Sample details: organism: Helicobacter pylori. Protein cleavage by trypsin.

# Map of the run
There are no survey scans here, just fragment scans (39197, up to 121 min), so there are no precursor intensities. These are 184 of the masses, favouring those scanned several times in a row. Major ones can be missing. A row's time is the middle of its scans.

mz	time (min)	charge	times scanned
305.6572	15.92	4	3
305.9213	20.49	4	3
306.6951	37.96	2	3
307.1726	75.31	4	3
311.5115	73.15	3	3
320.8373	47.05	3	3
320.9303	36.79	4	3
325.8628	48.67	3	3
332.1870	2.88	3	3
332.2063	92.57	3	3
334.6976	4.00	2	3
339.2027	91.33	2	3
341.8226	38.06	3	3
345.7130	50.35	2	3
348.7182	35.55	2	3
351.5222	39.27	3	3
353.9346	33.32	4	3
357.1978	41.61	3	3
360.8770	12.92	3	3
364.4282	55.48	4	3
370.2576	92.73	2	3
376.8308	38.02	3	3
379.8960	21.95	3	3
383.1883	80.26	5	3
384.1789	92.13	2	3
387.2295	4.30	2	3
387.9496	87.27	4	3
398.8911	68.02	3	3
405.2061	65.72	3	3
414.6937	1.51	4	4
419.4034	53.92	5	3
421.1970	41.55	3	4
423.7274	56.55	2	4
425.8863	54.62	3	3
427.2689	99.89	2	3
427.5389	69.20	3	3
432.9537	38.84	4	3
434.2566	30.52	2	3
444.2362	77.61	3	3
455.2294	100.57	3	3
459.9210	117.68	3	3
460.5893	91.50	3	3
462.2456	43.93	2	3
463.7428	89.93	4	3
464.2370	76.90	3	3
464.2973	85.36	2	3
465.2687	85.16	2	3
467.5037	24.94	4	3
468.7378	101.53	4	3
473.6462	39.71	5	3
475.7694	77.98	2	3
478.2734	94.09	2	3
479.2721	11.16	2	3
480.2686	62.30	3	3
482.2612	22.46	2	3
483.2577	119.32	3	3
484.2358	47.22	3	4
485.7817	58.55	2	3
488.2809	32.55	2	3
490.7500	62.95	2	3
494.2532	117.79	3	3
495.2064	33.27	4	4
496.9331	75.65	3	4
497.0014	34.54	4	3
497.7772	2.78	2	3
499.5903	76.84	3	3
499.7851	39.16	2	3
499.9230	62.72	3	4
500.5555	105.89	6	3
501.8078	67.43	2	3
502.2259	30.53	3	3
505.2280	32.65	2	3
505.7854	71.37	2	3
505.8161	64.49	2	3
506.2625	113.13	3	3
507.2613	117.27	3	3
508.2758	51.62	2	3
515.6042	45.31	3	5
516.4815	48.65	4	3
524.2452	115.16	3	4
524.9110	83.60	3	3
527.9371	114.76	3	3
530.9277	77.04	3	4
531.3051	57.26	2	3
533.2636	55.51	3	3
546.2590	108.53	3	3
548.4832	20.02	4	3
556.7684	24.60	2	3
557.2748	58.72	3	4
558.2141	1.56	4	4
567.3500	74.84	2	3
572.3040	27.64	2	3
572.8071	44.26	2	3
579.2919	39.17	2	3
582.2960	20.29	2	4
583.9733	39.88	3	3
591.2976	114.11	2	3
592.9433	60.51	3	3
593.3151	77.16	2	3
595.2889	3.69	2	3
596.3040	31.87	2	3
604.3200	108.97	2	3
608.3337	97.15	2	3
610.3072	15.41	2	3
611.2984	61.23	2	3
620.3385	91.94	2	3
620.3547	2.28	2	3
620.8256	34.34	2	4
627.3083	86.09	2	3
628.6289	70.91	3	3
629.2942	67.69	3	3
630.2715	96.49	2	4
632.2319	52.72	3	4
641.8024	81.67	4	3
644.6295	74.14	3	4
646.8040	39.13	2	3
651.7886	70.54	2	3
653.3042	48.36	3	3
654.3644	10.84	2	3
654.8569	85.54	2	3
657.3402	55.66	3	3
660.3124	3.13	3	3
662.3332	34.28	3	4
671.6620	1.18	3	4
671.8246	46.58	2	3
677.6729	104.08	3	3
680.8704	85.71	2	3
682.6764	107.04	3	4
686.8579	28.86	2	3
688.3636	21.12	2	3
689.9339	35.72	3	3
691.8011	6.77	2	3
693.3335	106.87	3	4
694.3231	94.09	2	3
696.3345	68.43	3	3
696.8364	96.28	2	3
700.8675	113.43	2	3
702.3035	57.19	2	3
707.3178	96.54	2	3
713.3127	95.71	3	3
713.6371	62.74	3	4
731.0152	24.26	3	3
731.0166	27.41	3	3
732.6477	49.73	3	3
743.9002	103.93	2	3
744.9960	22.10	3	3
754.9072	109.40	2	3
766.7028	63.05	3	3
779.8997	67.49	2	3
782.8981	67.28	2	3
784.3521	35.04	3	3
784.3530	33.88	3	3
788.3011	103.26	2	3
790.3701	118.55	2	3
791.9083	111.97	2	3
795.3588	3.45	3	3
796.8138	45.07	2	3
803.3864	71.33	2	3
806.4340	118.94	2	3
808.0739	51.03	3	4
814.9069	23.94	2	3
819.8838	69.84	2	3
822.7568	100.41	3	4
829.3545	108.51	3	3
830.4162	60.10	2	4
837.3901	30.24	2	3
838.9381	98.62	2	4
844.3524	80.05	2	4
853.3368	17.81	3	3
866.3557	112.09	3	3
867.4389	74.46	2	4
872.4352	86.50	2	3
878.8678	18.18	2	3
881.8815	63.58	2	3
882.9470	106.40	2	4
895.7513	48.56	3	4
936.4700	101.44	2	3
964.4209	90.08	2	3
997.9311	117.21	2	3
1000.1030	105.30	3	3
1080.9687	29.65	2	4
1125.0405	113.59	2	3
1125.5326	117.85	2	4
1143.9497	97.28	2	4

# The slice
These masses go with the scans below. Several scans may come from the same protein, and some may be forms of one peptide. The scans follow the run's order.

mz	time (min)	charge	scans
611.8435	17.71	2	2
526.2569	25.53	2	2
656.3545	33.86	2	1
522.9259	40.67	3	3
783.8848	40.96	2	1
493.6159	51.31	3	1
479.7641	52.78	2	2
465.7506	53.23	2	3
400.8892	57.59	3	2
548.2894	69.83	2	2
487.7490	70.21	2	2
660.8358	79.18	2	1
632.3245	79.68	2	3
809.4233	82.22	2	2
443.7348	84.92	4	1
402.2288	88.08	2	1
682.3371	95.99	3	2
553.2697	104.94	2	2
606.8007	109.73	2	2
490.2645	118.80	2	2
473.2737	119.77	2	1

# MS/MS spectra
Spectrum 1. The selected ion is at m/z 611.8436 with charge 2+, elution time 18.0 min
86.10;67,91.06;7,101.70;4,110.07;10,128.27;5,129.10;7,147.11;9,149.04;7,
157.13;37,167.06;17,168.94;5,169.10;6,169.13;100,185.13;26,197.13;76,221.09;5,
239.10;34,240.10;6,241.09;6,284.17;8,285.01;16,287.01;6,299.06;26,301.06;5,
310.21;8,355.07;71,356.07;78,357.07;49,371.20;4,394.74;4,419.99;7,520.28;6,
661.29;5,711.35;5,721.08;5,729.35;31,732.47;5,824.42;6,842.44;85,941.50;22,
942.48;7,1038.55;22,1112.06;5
Sequences that fit: {"IAPVIEQTSHK": "confident"}
Ions assigned: y1 (147.11), y2 (284.17), y3 (371.20), y6 (729.35), y7 (842.44), y8 (941.50), y9 (1038.55), b2 (185.13), y1-H2O (129.10), y6-H2O (711.35), y7-H2O (824.42), a2 (157.13), internal-PVI (310.21), imm. L/I (86.10), imm. H (110.07)

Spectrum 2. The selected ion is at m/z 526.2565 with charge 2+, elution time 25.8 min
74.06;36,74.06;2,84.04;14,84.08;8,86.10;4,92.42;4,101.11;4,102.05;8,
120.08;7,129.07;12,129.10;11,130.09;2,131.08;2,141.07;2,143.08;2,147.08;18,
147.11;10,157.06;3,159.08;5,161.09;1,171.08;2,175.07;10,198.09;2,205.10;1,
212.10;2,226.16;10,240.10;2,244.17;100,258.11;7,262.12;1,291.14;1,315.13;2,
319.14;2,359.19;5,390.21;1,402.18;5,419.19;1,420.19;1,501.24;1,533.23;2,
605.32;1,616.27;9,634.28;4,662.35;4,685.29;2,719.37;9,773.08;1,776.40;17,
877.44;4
Sequences that fit: unidentified

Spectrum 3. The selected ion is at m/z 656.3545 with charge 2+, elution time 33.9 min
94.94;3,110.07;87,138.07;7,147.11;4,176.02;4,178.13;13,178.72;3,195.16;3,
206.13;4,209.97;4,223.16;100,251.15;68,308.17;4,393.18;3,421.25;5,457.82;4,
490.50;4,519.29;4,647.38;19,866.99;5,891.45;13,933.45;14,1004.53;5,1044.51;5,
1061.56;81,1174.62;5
Sequences that fit: {"HIGIEDSGISRK": "confident"}
Ions assigned: y1 (147.11), y6 (647.38), y8 (891.45), y9 (1004.53), y10 (1061.56), b2 (251.15), b3 (308.17), b4 (421.25), a2 (223.16), imm. H (110.07)

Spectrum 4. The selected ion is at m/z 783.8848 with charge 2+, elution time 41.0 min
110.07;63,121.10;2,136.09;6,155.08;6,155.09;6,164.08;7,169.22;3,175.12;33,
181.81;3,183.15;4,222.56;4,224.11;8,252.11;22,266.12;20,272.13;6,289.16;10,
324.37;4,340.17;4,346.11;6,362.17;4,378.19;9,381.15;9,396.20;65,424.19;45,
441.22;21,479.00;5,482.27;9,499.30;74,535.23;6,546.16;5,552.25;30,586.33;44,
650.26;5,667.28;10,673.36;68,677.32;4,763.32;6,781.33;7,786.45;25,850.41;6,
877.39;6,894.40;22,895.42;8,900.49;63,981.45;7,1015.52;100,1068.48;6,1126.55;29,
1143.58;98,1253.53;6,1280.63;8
Sequences that fit: {"ATNHQDNLSSPLNR": "confident"}
Ions assigned: y1 (175.12), y2 (289.16), y4 (499.30), y5 (586.33), y6 (673.36), y7 (786.45), y8 (900.49), y9 (1015.52), y10 (1143.58), y11 (1280.63), b4 (424.19), b5 (552.25), b6 (667.28), b7 (781.33), b8 (894.40), b9 (981.45), b10 (1068.48), y2-NH3 (272.13), y4-NH3 (482.27), y10-NH3 (1126.55), b2-H2O (155.08), b5-NH3 (535.23), b6-NH3 (650.26), b7-H2O (763.32), b8-NH3 (877.39), a4 (396.20), internal-NH-CO (224.11), internal-NH (252.11), internal-HQ (266.12), internal-HQD (381.15), imm. H (110.07)

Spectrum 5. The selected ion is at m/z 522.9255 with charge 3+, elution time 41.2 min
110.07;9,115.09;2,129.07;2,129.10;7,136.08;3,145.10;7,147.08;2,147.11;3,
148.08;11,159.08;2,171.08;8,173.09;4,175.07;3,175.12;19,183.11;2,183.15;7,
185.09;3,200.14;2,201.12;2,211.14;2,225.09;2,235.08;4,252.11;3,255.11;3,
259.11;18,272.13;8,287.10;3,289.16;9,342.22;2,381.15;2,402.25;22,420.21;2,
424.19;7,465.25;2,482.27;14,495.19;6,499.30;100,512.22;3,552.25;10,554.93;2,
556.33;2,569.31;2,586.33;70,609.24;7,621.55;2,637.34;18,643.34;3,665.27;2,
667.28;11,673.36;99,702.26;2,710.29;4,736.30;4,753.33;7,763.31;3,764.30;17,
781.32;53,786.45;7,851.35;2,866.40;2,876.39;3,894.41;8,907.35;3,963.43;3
The same neutral mass as scan 4, in a different charge state and at about the same time. Recurring here: scan 4's b7, b8, y1, y2, y4, y5, y6 and y7.
Sequences that fit: {"ATNHQDNLSSPLNR": "confident"}
Ions assigned: y1 (175.12), y2 (289.16), y3 (402.25), y4 (499.30), y5 (586.33), y6 (673.36), y7 (786.45), b2 (173.09), b4 (424.19), b5 (552.25), b6 (667.28), b7 (781.32), b8 (894.41), y2-NH3 (272.13), y4-NH3 (482.27), y5-NH3 (569.31), b7-H2O (763.31), b7-NH3 (764.30), b8-H2O (876.39), b9-H2O (963.43), a2 (145.10), a7 (753.33), internal-SS-CO (147.08), internal-SS (175.07), internal-LS-H2O (183.11), internal-PL-CO (183.15), internal-SP (185.09), internal-LS (201.12), internal-PL (211.14), internal-NH (252.11), internal-HQD (381.15), internal-NHQD (495.19), imm. H (110.07)

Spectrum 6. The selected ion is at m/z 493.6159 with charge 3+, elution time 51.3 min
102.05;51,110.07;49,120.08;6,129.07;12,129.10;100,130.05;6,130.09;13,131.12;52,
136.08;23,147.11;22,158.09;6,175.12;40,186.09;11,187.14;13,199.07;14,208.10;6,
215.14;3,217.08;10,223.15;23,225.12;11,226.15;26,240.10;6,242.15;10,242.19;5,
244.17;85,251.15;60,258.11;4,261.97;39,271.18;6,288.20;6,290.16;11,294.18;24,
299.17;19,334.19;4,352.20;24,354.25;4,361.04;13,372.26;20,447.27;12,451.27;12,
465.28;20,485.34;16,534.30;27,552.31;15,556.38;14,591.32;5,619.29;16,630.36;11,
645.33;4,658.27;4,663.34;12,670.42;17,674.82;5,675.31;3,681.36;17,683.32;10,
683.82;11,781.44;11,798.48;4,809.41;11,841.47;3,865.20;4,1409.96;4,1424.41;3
Sequences that fit: {"HLTLSEQNALKPK": "likely", "HLTLSEQNAIKPK": "unlikely"}
Ions assigned (best match): y1 (147.11), y2 (244.17), y3 (372.26), y4 (485.34), y5 (556.38), y6 (670.42), y7 (798.48), b2 (251.15), b3 (352.20), b4 (465.28), b5 (552.31), b6 (681.36), b7 (809.41), y1-H2O (129.10), y1-NH3 (130.09), y2-H2O (226.15), y3-H2O (354.25), b3-H2O (334.19), b4-H2O (447.27), b5-H2O (534.30), b6-H2O (663.34), a2 (223.15), internal-NA-CO (158.09), internal-NA (186.09), internal-LT-CO (187.14), internal-SE-H2O (199.07), internal-LT (215.14), internal-SE (217.08), internal-EQ-H2O (240.10), internal-LK (242.19), internal-EQ (258.11), internal-NAL (299.17), imm. E (102.05), imm. H (110.07)

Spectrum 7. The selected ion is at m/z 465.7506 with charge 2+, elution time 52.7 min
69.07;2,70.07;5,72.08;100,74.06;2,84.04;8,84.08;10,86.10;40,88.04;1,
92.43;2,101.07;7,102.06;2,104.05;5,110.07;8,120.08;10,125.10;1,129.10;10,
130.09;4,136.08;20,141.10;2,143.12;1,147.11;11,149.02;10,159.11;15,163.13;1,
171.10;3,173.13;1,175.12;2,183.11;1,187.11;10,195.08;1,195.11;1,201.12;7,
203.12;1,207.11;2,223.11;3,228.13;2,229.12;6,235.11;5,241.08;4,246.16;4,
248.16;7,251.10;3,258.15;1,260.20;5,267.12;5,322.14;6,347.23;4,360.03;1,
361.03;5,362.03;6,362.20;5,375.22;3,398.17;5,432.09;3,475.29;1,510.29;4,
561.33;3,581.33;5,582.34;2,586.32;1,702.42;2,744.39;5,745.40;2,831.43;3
Sequences that fit: {"VSYAYVTK": "confident"}
Ions assigned: y1 (147.11), y2 (248.16), y3 (347.23), y4 (510.29), y5 (581.33), y6 (744.39), y7 (831.43), b2 (187.11), y1-H2O (129.10), y1-NH3 (130.09), a2 (159.11), internal-VT-CO (173.13), internal-VT-H2O (183.11), internal-VT (201.12), internal-YA-CO (207.11), internal-SY-CO (223.11), internal-YA (235.11), internal-SY (251.10), internal-SYA (322.14), internal-YAY (398.17), imm. V (72.08), imm. T (74.06), imm. K-NH3 (84.08), imm. Y (136.08)

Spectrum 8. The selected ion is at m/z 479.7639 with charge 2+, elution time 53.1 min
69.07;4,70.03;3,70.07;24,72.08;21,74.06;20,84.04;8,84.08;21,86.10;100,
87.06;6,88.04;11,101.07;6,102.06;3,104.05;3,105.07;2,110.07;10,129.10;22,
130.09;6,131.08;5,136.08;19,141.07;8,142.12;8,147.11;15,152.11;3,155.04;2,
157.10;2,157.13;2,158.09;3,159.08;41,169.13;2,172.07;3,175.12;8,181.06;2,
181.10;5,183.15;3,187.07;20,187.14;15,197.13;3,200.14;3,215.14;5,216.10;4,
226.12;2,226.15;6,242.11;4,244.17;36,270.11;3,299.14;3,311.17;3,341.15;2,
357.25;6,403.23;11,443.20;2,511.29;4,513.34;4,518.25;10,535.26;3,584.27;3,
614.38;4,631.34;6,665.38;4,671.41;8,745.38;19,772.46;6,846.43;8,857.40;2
Sequences that fit: {"DATGTGVLPK": "confident"}
Ions assigned: y1 (147.11), y2 (244.17), y3 (357.25), y5 (513.34), y6 (614.38), y7 (671.41), y8 (772.46), b2 (187.07), y1-H2O (129.10), y1-NH3 (130.09), y2-H2O (226.15), b3-H2O (270.11), b7-H2O (584.27), a1 (88.04), a2 (159.08), internal-GV (157.10), internal-GTG (216.10), imm. P (70.07), imm. V (72.08), imm. T (74.06), imm. K-NH3 (84.08), imm. L/I (86.10)

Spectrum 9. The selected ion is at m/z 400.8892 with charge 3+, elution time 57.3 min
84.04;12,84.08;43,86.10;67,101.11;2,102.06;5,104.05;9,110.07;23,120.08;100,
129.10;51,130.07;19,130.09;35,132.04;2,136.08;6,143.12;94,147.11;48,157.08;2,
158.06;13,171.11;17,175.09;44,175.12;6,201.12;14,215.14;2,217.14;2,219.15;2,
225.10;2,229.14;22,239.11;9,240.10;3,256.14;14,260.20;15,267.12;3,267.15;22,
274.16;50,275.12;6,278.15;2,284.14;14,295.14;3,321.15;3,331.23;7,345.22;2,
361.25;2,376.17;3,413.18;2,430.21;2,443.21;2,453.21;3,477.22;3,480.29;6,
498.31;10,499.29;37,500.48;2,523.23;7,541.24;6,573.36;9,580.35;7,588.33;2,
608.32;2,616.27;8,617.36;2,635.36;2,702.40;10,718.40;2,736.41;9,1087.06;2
Sequences that fit: {"AVFFTHHTLK": "confident"}
Ions assigned: y1 (147.11), y2 (260.20), y3 (361.25), y4 (498.31), y5 (635.36), y6 (736.41), b2 (171.11), y1-H2O (129.10), y1-NH3 (130.09), y4-H2O (480.29), y5-H2O (617.36), y6-H2O (718.40), a2 (143.12), internal-TL (215.14), internal-TH (239.11), internal-FF-CO (267.15), internal-HH (275.12), internal-FF (295.14), internal-THH (376.17), internal-THHT (477.22), imm. K-NH3 (84.08), imm. L/I (86.10), imm. K (101.11), imm. H (110.07), imm. F (120.08)

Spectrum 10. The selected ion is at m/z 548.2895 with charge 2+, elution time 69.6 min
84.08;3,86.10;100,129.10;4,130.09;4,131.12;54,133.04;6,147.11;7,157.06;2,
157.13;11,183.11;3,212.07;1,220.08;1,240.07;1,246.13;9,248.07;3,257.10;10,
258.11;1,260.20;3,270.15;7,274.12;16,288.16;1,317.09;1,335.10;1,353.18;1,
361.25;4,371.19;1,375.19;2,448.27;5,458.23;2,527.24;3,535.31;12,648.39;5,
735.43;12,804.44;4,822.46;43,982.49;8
Sequences that fit: {"LC[+57.0215]SSLSSTIK": "confident"}
Ions assigned: y1 (147.11), y2 (260.20), y3 (361.25), y4 (448.27), y5 (535.31), y6 (648.39), y7 (735.43), y8 (822.46), y9 (982.49), b2 (274.12), y1-H2O (129.10), y1-NH3 (130.09), y8-H2O (804.44), a2 (246.13), internal-C[+57.0215]S-CO (220.08), internal-C[+57.0215]S (248.07), internal-SSL-H2O (270.15), internal-SSL (288.16), internal-C[+57.0215]SS-H2O (317.09), internal-C[+57.0215]SS (335.10), internal-SSLS (375.19), imm. K-NH3 (84.08), imm. L/I (86.10), imm. C(cam) (133.04)

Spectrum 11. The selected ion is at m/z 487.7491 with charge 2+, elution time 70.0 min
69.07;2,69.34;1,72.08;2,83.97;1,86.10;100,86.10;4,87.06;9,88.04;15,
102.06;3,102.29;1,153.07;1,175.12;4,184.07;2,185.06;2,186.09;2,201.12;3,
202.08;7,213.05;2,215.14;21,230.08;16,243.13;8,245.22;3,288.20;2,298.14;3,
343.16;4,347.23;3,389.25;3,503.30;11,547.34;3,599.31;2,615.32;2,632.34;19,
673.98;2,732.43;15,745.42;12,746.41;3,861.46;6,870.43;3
Sequences that fit: {"NDLENTLR": "confident"}
Ions assigned: y1 (175.12), y2 (288.20), y3 (389.25), y4 (503.30), y5 (632.34), y6 (745.42), b2 (230.08), b3 (343.16), b2-NH3 (213.05), a1 (87.06), a2 (202.08), internal-TL (215.14), internal-LE (243.13), imm. L/I (86.10), imm. D (88.04), imm. E (102.06)

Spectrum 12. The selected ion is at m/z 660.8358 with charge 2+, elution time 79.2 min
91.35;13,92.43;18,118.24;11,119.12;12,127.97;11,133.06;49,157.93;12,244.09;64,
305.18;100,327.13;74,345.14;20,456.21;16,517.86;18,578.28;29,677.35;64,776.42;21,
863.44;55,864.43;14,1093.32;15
Sequences that fit: {"DQTLSVVGTDTK[+57.0215]": "possible", "DQTLSVVGTD[+57.0215]TK": "unlikely"}
Ions assigned (best match): y2 (305.18), y5 (578.28), y6 (677.35), y7 (776.42), y8 (863.44), b2 (244.09), b3 (345.14), b3-H2O (327.13)

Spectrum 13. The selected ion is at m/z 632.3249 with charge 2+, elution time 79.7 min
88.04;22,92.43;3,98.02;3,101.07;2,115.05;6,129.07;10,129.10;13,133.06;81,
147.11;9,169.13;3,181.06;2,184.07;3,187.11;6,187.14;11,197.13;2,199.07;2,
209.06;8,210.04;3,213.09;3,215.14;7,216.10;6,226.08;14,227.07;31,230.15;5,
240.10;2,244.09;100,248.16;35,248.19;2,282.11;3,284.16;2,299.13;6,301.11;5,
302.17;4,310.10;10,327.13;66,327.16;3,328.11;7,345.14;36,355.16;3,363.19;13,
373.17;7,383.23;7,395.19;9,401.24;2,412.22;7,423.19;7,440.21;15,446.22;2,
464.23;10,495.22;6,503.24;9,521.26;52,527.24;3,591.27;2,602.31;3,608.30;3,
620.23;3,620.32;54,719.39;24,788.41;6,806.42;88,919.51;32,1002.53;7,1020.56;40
Sequences that fit: {"DQTLSVVGTDTK": "confident"}
Ions assigned: y1 (147.11), y2 (248.16), y3 (363.19), y4 (464.23), y5 (521.26), y6 (620.32), y7 (719.39), y8 (806.42), y9 (919.51), y10 (1020.56), b2 (244.09), b3 (345.14), y1-H2O (129.10), y2-H2O (230.15), y4-H2O (446.22), y5-H2O (503.24), y6-H2O (602.31), y8-H2O (788.41), b2-H2O (226.08), b2-NH3 (227.07), b3-H2O (327.13), b3-NH3 (328.11), b4-H2O (440.21), b5-H2O (527.24), a1 (88.04), a2 (216.10), internal-SV (187.11), internal-TL-CO (187.14), internal-TL-H2O (197.13), internal-TL (215.14), internal-TLS-H2O (284.16), internal-TLS (302.17), internal-VGTD (373.17), internal-TLSV (401.24), imm. Q (101.07)

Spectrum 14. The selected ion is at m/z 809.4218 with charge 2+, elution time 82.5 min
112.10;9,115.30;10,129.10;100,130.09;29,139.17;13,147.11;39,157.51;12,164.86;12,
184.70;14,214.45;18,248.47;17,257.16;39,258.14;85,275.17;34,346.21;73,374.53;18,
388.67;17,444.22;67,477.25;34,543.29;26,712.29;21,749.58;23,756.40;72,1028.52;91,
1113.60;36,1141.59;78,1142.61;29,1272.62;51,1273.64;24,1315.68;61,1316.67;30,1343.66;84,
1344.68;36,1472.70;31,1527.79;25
Sequences that fit: {"TRADVNVASGGLMAQK": "confident"}
Ions assigned: y1 (147.11), y2 (275.17), y3 (346.21), y4 (477.25), b4 (444.22), b5 (543.29), b7 (756.40), b11 (1028.52), b12 (1141.59), b13 (1272.62), b14 (1343.66), y1-H2O (129.10), y1-NH3 (130.09), y2-H2O (257.16), y2-NH3 (258.14), a12 (1113.60), a14 (1315.68)

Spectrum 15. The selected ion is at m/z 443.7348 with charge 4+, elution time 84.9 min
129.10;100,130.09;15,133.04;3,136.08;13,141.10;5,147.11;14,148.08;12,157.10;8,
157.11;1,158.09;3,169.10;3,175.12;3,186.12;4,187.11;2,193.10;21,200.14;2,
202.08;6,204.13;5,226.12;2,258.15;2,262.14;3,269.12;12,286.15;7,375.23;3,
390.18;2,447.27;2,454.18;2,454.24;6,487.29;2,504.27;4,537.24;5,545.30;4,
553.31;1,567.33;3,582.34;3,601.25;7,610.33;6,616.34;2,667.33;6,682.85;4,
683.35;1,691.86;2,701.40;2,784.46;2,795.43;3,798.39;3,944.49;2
Sequences that fit: unidentified

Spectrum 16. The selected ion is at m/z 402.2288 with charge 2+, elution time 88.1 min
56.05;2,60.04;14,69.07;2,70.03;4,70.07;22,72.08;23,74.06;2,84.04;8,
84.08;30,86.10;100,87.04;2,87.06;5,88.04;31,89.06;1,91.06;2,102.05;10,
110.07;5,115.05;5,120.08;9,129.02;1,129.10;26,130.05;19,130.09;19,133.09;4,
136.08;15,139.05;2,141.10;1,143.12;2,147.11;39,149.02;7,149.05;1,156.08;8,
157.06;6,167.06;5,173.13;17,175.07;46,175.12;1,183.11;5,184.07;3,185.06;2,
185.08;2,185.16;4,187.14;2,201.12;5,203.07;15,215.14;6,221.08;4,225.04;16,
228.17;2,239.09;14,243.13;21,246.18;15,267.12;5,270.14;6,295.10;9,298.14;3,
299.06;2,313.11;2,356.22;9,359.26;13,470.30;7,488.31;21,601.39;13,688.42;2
Sequences that fit: {"DSLELVK": "confident"}
Ions assigned: y1 (147.11), y2 (246.18), y3 (359.26), y4 (488.31), y5 (601.39), y6 (688.42), b2 (203.07), y1-H2O (129.10), y1-NH3 (130.09), y2-H2O (228.17), y4-H2O (470.30), b2-H2O (185.06), b3-H2O (298.14), a1 (88.04), a2 (175.07), internal-SL-CO (173.13), internal-SL-H2O (183.11), internal-SL (201.12), internal-LE-CO (215.14), internal-LE (243.13), internal-LEL (356.22), imm. S (60.04), imm. V (72.08), imm. E-H2O (84.04), imm. K-NH3 (84.08), imm. L/I (86.10), imm. E (102.05)

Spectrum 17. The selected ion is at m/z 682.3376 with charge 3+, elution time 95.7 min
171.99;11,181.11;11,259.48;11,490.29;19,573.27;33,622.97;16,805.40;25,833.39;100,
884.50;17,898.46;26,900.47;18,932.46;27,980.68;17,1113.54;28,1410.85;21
Sequences that fit: {"RSQNSPYVTNSSYATLEK": "probable"}
Ions assigned: y4 (490.29), y8 (898.46), y10 (1113.54), b5 (573.27), b7 (833.39), b8 (932.46), a7 (805.40)

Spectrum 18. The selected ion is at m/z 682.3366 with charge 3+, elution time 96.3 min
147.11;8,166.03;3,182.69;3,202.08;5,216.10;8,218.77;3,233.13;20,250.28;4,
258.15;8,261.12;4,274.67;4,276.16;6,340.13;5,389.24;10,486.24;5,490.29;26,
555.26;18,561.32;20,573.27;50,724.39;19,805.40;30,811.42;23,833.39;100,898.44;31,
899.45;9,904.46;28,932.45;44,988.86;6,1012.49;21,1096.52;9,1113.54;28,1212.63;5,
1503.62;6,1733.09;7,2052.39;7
Same precursor as scan 17. Recurring here: scan 17's b5, b7, b8, y4 and y10.
Sequences that fit: {"RSQNSPYVTNSSYATLEK": "confident"}
Ions assigned: y1 (147.11), y2 (276.16), y3 (389.24), y4 (490.29), y5 (561.32), y6 (724.39), y7 (811.42), y9 (1012.49), y10 (1113.54), b4 (486.24), b5 (573.27), b7 (833.39), b8 (932.45), y2-H2O (258.15), y10-NH3 (1096.52), b5-H2O (555.26), a7 (805.40), a8 (904.46), internal-NS (202.08), internal-SQ (216.10), internal-PY-CO (233.13), internal-PY (261.12)

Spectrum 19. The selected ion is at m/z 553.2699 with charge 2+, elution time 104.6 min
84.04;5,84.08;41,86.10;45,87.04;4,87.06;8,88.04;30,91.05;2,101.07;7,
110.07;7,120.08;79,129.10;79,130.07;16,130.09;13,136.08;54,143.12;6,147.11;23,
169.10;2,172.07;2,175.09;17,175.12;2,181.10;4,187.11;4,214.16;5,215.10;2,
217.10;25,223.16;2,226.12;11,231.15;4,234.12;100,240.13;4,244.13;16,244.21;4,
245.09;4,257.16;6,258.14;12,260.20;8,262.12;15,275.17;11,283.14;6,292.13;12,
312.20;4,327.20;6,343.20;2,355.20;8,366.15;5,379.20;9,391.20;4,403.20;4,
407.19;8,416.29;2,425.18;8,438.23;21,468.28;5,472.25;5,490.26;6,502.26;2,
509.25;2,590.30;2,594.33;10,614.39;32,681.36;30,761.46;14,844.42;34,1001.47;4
Sequences that fit: {"NFYSGVYQK": "confident"}
Ions assigned: y1 (147.11), y2 (275.17), y3 (438.23), y5 (594.33), y6 (681.36), y7 (844.42), b2 (262.12), b3 (425.18), y1-H2O (129.10), y1-NH3 (130.09), y2-H2O (257.16), y2-NH3 (258.14), b2-NH3 (245.09), a1 (87.06), a2 (234.12), internal-SGV-H2O (226.12), internal-SGV (244.13), internal-YQ (292.13), internal-VYQ (391.20), internal-YSGV (407.19), imm. Q-NH3 (84.04), imm. K-NH3 (84.08), imm. Q (101.07), imm. F (120.08), imm. Y (136.08)

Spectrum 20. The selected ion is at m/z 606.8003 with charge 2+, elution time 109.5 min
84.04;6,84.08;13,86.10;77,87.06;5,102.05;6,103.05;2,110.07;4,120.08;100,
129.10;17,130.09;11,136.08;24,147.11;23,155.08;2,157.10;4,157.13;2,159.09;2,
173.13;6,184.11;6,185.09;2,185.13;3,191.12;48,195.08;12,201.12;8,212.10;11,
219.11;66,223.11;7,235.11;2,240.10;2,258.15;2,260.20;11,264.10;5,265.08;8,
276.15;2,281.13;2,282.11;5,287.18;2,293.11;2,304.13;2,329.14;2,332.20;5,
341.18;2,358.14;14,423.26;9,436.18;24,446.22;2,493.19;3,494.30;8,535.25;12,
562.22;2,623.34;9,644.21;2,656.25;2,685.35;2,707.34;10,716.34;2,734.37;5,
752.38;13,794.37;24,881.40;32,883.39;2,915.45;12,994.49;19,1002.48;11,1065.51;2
Sequences that fit: {"FALSSTAVC[+57.0215]EK": "confident"}
Ions assigned: y1 (147.11), y2 (276.15), y3 (436.18), y4 (535.25), y6 (707.34), y7 (794.37), y8 (881.40), y9 (994.49), b2 (219.11), b3 (332.20), y1-H2O (129.10), y1-NH3 (130.09), y2-H2O (258.15), a2 (191.12), internal-AL-CO (157.13), internal-LS-CO (173.13), internal-AL (185.13), internal-LS (201.12), imm. E-H2O (84.04), imm. K-NH3 (84.08), imm. L/I (86.10), imm. E (102.05), imm. F (120.08)
Probably mixed in: NPSYEEAYLK, 2+, precursor 607.29. Ions: b2 (212.10), y2 (260.20), y3 (423.26), y4 (494.30), y5 (623.34), y6 (752.38), y7 (915.45), y8 (1002.48)

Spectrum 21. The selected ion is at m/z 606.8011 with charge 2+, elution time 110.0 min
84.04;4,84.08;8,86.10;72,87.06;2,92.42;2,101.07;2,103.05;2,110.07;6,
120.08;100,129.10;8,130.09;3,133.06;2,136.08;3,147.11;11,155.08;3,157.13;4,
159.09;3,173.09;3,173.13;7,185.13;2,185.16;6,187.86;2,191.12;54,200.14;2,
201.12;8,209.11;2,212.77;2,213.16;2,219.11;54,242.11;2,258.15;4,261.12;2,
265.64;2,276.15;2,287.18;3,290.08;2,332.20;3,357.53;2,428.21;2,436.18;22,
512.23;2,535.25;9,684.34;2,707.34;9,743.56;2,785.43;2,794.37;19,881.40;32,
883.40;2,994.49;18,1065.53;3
Same precursor as scan 20. Shared peaks include that scan's y1, y2, y3, y4, y6, y7, y8 and y9.
Sequences that fit: {"FALSSTAVC[+57.0215]EK": "confident"}
Ions assigned: y1 (147.11), y2 (276.15), y3 (436.18), y4 (535.25), y6 (707.34), y7 (794.37), y8 (881.40), y9 (994.49), y10 (1065.53), b2 (219.11), b3 (332.20), y1-H2O (129.10), y1-NH3 (130.09), y2-H2O (258.15), a2 (191.12), internal-TA-H2O (155.08), internal-AL-CO (157.13), internal-TA (173.09), internal-LS-CO (173.13), internal-AL (185.13), internal-LS (201.12), internal-C[+57.0215]E (290.08), imm. E-H2O (84.04), imm. K-NH3 (84.08), imm. L/I (86.10), imm. F (120.08)

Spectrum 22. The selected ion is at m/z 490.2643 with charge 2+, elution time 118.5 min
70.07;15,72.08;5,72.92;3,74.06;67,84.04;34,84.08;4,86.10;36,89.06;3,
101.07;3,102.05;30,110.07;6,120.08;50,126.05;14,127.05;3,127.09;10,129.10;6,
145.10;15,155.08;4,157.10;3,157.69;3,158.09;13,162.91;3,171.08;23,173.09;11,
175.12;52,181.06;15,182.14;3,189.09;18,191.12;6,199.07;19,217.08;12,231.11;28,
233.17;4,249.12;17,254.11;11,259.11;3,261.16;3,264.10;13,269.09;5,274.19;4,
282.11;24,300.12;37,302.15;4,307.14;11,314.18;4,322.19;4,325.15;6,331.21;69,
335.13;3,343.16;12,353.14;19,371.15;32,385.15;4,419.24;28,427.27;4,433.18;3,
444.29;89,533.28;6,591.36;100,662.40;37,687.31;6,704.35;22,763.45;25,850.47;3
Sequences that fit: {"ESTAFLGVR": "confident"}
Ions assigned: y1 (175.12), y2 (274.19), y3 (331.21), y4 (444.29), y5 (591.36), y6 (662.40), y7 (763.45), y8 (850.47), b2 (217.08), y1-NH3 (158.09), y3-NH3 (314.18), y4-NH3 (427.27), b2-H2O (199.07), b3-H2O (300.12), b4-H2O (371.15), a1 (102.05), a2 (189.09), internal-GV-CO (129.10), internal-TA-CO (145.10), internal-TA-H2O (155.08), internal-GV (157.10), internal-TA (173.09), internal-FL-CO (233.17), internal-FL (261.16), imm. V (72.08), imm. T (74.06), imm. E-H2O (84.04), imm. L/I (86.10), imm. F (120.08)

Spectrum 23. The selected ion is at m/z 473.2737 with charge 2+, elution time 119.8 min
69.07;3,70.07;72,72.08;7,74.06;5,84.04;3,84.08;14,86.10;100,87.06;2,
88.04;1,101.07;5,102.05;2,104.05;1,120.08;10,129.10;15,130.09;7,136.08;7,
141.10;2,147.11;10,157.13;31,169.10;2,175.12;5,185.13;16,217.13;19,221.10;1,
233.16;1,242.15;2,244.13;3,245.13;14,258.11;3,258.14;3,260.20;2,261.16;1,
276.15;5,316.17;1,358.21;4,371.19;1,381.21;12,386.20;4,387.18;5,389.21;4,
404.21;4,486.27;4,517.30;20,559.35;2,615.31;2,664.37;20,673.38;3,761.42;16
Sequences that fit: {"IAPFLQEK": "confident"}
Ions assigned: y1 (147.11), y2 (276.15), y3 (404.21), y4 (517.30), y5 (664.37), y6 (761.42), y6++ (381.21), b2 (185.13), y1-H2O (129.10), y1-NH3 (130.09), y2-H2O (258.14), y3-H2O (386.20), y3-NH3 (387.18), a2 (157.13), internal-AP-CO (141.10), internal-AP (169.10), internal-PF-CO (217.13), internal-FL-CO (233.16), internal-LQ (242.15), internal-PF (245.13), internal-QE (258.11), internal-FL (261.16), internal-APF (316.17), internal-PFL (358.21), internal-LQE (371.19), internal-PFLQ (486.27), internal-PFLQE (615.31), imm. P (70.07), imm. E-H2O (84.04), imm. K-NH3 (84.08), imm. L/I (86.10), imm. Q (101.07), imm. E (102.05), imm. F (120.08)

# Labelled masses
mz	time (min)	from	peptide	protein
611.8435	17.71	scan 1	IAPVIEQTSHK	dnaN
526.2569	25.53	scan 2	unknown	-
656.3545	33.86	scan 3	HIGIEDSGISRK	Flagellar motor protein (A0A024C633)
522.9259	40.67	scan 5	ATNHQDNLSSPLNR	Lipoprotein (A0A7K1NZE9)
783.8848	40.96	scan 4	ATNHQDNLSSPLNR	Lipoprotein (A0A7K1NZE9)
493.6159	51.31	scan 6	HLTLSEQNALKPK (I or L uncertain)	Uroporphyrinogen-III synthase (A0AB37UYT3)
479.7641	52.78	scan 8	DATGTGVLPK	TonB-dependent receptor family protein (A0A7K1P0Z6)
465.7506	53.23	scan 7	VSYAYVTK	Heme transporter BhuA (A0AAD1DAA1)
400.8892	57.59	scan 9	AVFFTHHTLK	carbonic anhydrase (A0AB73RCJ5)
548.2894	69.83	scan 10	LC[+57.0215]SSLSSTIK	dnaN
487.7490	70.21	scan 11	NDLENTLR	dnaN
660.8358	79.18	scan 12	DQTLSVVGTDTK[+57.0215] (uncertain)	a variant or close relative of dnaN, if the peptide is right
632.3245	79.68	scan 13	DQTLSVVGTDTK	a variant or close relative of dnaN
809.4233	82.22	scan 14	TRADVNVASGGLMAQK	Heme transporter BhuA (A0AAD1DAA1)
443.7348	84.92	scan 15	unknown	-
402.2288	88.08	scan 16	DSLELVK	proC
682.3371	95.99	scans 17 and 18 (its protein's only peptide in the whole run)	RSQNSPYVTNSSYATLEK	rnc (rests on one peptide)
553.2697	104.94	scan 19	NFYSGVYQK	Short-chain dehydrogenase/reductase (A0A496JBK3)
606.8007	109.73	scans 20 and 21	FALSSTAVC[+57.0215]EK	proC
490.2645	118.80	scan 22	ESTAFLGVR	Heme transporter BhuA (A0AAD1DAA1)
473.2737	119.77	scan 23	IAPFLQEK	proC

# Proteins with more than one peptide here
- Scans 1, 10, 11 and 13: 4 peptides of Beta sliding clamp (dnaN, Q9ZLX4) or of its close relatives. Scan 12 may belong here too.
- Scans 7, 14 and 22: 3 peptides of Heme transporter BhuA (bhuA_1, A0AAD1DAA1). These scans cover residues 66-81, 322-330 and 603-610 of its 863 residues.
- Scans 16, 20, 21 and 23: 3 peptides of Pyrroline-5-carboxylate reductase (proC, Q9ZK56). These scans cover residues 40-47, 120-130 and 193-199 of its 257 residues.